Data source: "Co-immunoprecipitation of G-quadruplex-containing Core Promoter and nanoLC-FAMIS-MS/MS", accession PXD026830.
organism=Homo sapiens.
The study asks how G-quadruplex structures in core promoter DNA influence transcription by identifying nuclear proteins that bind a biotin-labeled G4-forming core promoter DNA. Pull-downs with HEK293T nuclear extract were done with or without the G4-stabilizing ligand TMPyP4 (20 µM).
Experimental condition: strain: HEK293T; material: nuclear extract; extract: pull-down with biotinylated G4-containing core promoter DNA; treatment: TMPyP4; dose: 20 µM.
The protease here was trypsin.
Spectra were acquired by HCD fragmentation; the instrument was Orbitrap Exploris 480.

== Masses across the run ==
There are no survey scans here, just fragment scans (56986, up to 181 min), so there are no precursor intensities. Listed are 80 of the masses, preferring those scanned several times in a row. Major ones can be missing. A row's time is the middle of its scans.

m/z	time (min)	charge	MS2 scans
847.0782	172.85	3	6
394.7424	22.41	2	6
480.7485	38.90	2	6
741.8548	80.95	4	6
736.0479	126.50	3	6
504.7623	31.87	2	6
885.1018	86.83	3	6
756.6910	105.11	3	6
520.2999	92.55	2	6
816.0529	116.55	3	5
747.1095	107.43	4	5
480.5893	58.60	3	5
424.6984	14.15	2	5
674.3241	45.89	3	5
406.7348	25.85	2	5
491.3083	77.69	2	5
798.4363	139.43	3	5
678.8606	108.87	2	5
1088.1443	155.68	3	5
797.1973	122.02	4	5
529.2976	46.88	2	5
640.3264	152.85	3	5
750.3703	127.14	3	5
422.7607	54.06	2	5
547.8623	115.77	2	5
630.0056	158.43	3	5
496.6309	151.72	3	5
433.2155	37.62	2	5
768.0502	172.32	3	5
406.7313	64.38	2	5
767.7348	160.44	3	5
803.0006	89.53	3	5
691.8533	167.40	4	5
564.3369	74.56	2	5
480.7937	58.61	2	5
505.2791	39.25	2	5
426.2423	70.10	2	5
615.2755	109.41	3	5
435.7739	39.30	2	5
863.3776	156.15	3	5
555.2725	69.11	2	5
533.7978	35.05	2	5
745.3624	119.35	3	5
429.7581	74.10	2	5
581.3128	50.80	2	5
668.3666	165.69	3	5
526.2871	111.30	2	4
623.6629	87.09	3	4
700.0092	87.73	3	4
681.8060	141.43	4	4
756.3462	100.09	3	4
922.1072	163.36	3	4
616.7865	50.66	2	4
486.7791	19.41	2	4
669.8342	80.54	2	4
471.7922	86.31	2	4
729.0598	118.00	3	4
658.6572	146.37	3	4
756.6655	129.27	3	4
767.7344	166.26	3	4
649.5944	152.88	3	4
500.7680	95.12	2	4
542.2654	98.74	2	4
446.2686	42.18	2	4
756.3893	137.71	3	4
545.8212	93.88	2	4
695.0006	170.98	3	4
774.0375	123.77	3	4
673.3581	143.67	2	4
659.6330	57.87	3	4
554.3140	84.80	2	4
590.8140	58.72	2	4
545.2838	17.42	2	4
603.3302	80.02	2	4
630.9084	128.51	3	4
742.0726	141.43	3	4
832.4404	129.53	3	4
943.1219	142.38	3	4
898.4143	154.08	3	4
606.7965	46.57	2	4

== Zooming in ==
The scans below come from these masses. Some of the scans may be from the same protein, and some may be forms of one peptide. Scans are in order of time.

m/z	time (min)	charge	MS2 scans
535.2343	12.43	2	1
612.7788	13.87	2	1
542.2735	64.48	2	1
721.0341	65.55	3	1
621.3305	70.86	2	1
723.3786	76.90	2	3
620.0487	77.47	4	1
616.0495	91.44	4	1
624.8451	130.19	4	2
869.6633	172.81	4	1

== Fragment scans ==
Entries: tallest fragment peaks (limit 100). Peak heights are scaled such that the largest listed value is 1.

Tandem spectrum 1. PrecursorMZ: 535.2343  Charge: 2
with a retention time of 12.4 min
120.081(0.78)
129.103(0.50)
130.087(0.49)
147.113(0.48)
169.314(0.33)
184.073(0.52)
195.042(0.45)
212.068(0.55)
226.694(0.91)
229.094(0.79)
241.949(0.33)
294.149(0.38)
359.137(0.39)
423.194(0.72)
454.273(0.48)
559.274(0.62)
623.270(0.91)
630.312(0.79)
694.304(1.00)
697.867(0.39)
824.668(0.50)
Top hit: NNFAAEM[Oxidation]EK
Confidence: 0.99
Alternatives: none close
Source protein: Serine/threonine-protein kinase TAO1 (TAOK1, Q7L7X3)
Peak labels: 120.081: Imm-F, 129.103: y1-18, 130.087: y1-17, 147.113: y1, 212.068: b2-17, 229.094: b2, 359.137: b3-17, 423.194: y3, 559.274: y5-64, 623.270: y5, 630.312: y6-64, 694.304: y6

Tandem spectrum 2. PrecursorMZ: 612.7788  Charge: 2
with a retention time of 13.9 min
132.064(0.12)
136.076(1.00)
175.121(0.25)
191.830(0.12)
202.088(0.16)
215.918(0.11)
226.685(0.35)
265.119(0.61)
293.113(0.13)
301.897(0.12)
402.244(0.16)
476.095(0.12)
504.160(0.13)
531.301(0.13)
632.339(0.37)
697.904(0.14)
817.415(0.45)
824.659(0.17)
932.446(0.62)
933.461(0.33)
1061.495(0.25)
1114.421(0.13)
Top hit: YEDGQTEVQR
Confidence: 0.99
Alternatives: none close
Source protein: Ribosomal biogenesis protein LAS1L (LAS1L, Q9Y4W2)
Peak labels: 136.076: Imm-Y, 175.121: y1, 265.119: a2, 293.113: b2, 402.244: y3, 632.339: y5, 817.415: y7, 932.446: y8, 1061.495: y9

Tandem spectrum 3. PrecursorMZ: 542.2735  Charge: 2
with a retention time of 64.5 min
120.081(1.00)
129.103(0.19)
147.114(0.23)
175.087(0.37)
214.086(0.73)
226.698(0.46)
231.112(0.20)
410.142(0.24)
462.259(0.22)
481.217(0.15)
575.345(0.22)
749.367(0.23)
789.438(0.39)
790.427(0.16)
Top hit: FM[Oxidation]DVISIDK
Confidence: 0.99
Alternatives: none close
Source protein: Small ribosomal subunit protein eS4, X isoform (RPS4X, P62701)
Peak labels: 120.081: Imm-F, 129.103: y1-18, 147.114: y1, 231.112: b2-64, 410.142: b3, 462.259: y4, 575.345: y5, 789.438: y7

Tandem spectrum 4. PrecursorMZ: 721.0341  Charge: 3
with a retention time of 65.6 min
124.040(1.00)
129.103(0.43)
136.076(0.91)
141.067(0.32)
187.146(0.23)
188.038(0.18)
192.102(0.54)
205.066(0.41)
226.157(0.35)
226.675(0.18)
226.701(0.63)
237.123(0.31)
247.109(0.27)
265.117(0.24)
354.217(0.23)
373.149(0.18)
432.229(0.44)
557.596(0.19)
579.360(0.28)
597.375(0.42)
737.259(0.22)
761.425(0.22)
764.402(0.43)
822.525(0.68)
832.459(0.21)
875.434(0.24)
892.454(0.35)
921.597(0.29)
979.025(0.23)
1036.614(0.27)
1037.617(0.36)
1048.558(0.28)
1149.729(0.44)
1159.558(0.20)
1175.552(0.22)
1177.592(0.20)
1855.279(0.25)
Top hit: GM[Oxidation]SADYEEILDVPKPQKPK
Confidence: 0.90
Alternatives: none close
Source protein: Zinc finger CCHC domain-containing protein 9 (ZCCHC9, Q8N567)
Peak labels: 129.103: y1-18, 136.076: Imm-Y, 141.067: b2-64, 205.066: b2, 226.157: y2-18, 354.217: int KPQ, 597.375: y5, 822.525: y7, 921.597: y8, 979.025: y17^2+, 1036.614: y9

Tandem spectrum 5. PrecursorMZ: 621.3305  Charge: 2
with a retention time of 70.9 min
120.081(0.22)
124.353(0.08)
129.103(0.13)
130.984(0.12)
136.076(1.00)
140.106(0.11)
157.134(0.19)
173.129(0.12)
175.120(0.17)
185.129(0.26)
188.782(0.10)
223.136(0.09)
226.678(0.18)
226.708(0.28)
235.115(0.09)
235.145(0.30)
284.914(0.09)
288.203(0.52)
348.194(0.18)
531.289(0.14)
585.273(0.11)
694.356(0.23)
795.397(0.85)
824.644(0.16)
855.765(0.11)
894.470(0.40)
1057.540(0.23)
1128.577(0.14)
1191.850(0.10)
Top hit: LAYVTYQDIR
Confidence: 0.99
Alternatives: none close
Source protein: Transcription factor E2F3 (E2F3, O00716) (or a close relative)
Peak labels: 136.076: Imm-Y, 157.134: a2, 175.120: y1, 185.129: b2, 288.203: y2, 348.194: b3, 531.289: y4, 694.356: y5, 795.397: y6, 894.470: y7, 1057.540: y8, 1128.577: y9

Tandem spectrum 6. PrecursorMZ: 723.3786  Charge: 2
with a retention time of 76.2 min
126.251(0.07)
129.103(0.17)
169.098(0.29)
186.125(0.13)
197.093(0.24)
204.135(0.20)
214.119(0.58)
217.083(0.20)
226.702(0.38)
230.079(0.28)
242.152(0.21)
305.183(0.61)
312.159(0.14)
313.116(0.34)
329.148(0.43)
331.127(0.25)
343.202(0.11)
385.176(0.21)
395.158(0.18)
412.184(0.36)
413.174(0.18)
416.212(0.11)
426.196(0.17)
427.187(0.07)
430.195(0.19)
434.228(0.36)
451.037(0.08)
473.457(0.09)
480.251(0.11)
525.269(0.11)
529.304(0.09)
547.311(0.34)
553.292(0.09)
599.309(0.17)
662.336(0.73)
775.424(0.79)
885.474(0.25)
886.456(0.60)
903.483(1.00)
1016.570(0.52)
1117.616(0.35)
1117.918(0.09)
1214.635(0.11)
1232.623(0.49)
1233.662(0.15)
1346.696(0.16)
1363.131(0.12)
Top hit: VNDTIQIDLETGK
Confidence: 0.99
Alternatives: none close
Source protein: Small ribosomal subunit protein eS4, X isoform (RPS4X, P62701)
Peak labels: 129.103: y1-18, 186.125: a2, 197.093: b2-17, 204.135: y2, 214.119: b2, 217.083: int DT, 230.079: int ND, 242.152: int IQ, 305.183: y3, 313.116: int NDT-18, 329.148: b3, 331.127: int NDT, 343.202: int TIQ, 412.184: b4-18, 413.174: b4-17, 416.212: y4-18, 430.195: b4, 434.228: y4, 525.269: b5-18, 529.304: y5-18, 547.311: y5, 662.336: y6, 775.424: y7, 885.474: y8-18, 886.456: y8-17, 903.483: y8, 1016.570: y9, 1117.616: y10, 1214.635: y11-18, 1346.696: y12

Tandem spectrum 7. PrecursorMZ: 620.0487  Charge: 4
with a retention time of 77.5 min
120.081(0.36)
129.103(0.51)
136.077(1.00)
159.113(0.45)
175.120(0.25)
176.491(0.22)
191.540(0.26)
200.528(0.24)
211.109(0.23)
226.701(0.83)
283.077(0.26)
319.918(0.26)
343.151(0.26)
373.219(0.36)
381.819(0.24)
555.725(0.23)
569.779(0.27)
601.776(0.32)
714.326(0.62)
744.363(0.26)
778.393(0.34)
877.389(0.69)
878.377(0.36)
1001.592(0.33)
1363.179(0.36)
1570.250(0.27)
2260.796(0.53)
Top hit: VHSFGGEYLVSVC[Carbamidomethyl]SINAM[Oxidation]HPTR
Confidence: 0.90
Alternatives: none close
Source protein: WD repeat-containing protein 76 (WDR76, Q9H967)
Peak labels: 120.081: Imm-F, 136.077: Imm-Y, 175.120: y1, 373.219: y3, 569.779: y10-64^2+, 601.776: y10^2+, 714.326: b7, 744.363: y13^2+, 877.389: b8

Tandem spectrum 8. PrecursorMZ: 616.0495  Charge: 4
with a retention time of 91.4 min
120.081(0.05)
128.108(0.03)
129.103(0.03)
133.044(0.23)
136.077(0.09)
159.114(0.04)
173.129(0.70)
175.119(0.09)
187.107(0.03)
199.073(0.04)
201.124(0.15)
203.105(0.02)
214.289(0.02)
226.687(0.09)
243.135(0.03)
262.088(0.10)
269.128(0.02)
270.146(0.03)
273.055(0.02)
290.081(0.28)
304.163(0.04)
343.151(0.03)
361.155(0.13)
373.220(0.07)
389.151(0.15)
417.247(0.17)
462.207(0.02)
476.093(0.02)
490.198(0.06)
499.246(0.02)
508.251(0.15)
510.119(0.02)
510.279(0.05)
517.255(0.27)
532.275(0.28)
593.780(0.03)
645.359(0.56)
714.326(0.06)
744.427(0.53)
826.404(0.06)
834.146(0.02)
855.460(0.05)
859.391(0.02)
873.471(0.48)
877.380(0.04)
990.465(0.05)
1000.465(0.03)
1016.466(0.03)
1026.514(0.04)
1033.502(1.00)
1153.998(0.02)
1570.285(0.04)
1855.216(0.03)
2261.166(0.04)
Relative to scan 7, the neutral mass is about 16.00 Da lighter. The peaks in common include that scan's b7, b8, y1 and y3. Shifted by that mass, divided by the ion's charge: that scan's y10^2+ to 593.780.
Top hit: VHSFGGEYLVSVC[Carbamidomethyl]SINAMHPTR
Confidence: 0.90
Alternatives: none close
Source protein: WD repeat-containing protein 76 (WDR76, Q9H967)
Peak labels: 120.081: Imm-F, 133.044: Imm-C(cam), 136.077: Imm-Y, 175.119: y1, 373.220: y3, 510.279: y4, 593.780: y10^2+, 714.326: b7, 826.404: y7, 877.380: b8, 990.465: b9, 1026.514: y9

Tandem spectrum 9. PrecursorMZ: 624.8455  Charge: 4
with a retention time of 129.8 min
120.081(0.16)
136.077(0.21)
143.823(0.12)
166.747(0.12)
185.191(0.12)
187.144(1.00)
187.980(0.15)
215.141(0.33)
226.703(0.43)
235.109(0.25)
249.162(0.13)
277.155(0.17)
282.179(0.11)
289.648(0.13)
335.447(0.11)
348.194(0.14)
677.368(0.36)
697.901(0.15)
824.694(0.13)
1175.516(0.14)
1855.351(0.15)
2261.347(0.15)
Top hit: unidentified

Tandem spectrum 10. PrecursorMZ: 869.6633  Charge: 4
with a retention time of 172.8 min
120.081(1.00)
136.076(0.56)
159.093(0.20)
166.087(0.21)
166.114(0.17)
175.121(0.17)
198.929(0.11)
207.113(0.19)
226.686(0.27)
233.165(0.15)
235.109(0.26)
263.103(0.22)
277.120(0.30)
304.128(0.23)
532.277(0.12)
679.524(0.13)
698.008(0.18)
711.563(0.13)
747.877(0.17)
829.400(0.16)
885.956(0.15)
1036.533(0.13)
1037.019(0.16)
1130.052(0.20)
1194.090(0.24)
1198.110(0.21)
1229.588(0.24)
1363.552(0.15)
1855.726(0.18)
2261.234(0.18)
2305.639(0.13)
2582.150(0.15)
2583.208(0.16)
Top hit: SSFSSFDFLAEDASTLIVGHWDGNM[Oxidation]SLVDRR
Confidence: 0.90
Alternatives: none close
Source protein: WD repeat-containing protein 76 (WDR76, Q9H967)
Peak labels: 120.081: Imm-F, 159.093: Imm-W, 166.114: y2^2+, 175.121: y1, 304.128: b3-18, 532.277: y9^2+, 829.400: y14^2+, 885.956: y15^2+, 1036.533: y18^2+, 1194.090: y21^2+, 1229.588: y22^2+

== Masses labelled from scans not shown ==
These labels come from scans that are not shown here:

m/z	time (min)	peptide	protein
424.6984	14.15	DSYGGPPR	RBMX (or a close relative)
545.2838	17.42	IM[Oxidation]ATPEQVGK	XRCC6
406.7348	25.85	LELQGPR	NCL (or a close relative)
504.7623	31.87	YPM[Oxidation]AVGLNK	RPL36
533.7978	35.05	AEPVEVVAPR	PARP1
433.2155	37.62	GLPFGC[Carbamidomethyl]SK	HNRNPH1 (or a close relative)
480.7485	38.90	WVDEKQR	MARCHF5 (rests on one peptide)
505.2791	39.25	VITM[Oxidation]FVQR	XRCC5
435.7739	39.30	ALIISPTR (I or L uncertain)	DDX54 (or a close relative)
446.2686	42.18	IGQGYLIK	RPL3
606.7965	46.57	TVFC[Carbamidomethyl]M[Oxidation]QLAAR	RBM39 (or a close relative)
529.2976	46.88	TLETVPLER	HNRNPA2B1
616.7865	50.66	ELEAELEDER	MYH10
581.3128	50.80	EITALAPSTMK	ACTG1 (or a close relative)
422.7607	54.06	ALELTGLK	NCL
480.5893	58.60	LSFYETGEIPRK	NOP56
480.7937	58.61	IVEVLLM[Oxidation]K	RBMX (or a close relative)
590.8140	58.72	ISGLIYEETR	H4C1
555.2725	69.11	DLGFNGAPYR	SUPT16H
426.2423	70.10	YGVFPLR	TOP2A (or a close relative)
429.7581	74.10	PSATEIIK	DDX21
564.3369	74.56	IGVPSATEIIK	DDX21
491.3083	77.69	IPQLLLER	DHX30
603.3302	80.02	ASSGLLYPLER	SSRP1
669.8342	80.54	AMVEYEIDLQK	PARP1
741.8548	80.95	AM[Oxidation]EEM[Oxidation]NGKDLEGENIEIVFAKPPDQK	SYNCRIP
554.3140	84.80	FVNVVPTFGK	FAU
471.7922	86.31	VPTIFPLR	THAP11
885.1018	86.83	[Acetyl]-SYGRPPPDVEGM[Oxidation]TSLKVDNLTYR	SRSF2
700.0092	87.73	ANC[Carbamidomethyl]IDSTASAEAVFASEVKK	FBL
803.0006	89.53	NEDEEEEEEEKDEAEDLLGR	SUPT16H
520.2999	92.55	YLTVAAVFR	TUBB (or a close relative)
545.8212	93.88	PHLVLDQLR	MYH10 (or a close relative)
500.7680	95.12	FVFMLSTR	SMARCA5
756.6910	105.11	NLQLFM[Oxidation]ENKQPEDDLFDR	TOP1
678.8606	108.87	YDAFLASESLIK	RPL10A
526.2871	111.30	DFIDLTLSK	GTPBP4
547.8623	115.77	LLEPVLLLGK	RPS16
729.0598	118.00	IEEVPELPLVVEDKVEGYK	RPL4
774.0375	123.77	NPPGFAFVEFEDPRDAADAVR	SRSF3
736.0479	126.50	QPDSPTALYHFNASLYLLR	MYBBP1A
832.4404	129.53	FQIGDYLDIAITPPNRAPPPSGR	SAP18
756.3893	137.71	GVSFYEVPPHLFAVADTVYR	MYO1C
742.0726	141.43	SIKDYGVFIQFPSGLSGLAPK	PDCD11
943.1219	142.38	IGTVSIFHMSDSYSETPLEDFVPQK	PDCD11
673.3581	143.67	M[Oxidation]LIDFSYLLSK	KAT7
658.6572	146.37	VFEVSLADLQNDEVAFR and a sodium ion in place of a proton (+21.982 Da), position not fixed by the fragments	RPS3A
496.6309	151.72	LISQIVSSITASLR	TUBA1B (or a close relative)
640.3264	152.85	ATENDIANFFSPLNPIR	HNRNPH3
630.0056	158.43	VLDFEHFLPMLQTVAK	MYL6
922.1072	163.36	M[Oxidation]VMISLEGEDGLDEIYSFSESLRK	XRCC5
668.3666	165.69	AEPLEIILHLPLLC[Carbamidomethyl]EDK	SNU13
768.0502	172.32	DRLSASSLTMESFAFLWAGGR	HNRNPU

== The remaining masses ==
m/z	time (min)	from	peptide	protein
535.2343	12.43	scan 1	NNFAAEM[Oxidation]EK	TAOK1
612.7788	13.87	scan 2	YEDGQTEVQR	LAS1L
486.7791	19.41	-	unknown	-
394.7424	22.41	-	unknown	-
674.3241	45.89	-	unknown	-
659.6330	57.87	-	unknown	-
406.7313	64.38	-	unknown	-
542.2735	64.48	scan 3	FM[Oxidation]DVISIDK	RPS4X
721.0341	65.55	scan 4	GM[Oxidation]SADYEEILDVPKPQKPK	ZCCHC9
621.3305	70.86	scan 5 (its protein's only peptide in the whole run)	LAYVTYQDIR	E2F3 (or a close relative) (rests on one peptide)
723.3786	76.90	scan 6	VNDTIQIDLETGK	RPS4X
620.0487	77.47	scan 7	VHSFGGEYLVSVC[Carbamidomethyl]SINAM[Oxidation]HPTR	WDR76
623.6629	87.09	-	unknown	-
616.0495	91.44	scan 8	VHSFGGEYLVSVC[Carbamidomethyl]SINAMHPTR	WDR76
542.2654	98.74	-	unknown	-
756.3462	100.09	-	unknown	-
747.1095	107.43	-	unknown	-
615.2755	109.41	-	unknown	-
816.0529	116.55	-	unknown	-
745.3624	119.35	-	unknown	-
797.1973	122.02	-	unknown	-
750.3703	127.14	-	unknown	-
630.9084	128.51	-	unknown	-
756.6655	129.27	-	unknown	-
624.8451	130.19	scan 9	unknown	-
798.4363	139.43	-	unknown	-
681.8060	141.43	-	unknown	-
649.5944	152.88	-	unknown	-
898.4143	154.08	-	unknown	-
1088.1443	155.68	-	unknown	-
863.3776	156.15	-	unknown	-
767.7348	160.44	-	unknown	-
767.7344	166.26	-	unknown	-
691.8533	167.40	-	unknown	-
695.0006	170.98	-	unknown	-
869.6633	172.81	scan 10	SSFSSFDFLAEDASTLIVGHWDGNM[Oxidation]SLVDRR	WDR76
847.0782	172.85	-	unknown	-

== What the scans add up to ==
- Scans 3 and 6: 2 peptides of Small ribosomal subunit protein eS4, X isoform (RPS4X, P62701). These scans cover residues 86-94 and 156-168 of its 263 residues.
- Scans 7, 8 and 10: 2 peptides of WD repeat-containing protein 76 (WDR76, Q9H967). These scans cover residues 404-434 and 584-605 of its 626 residues.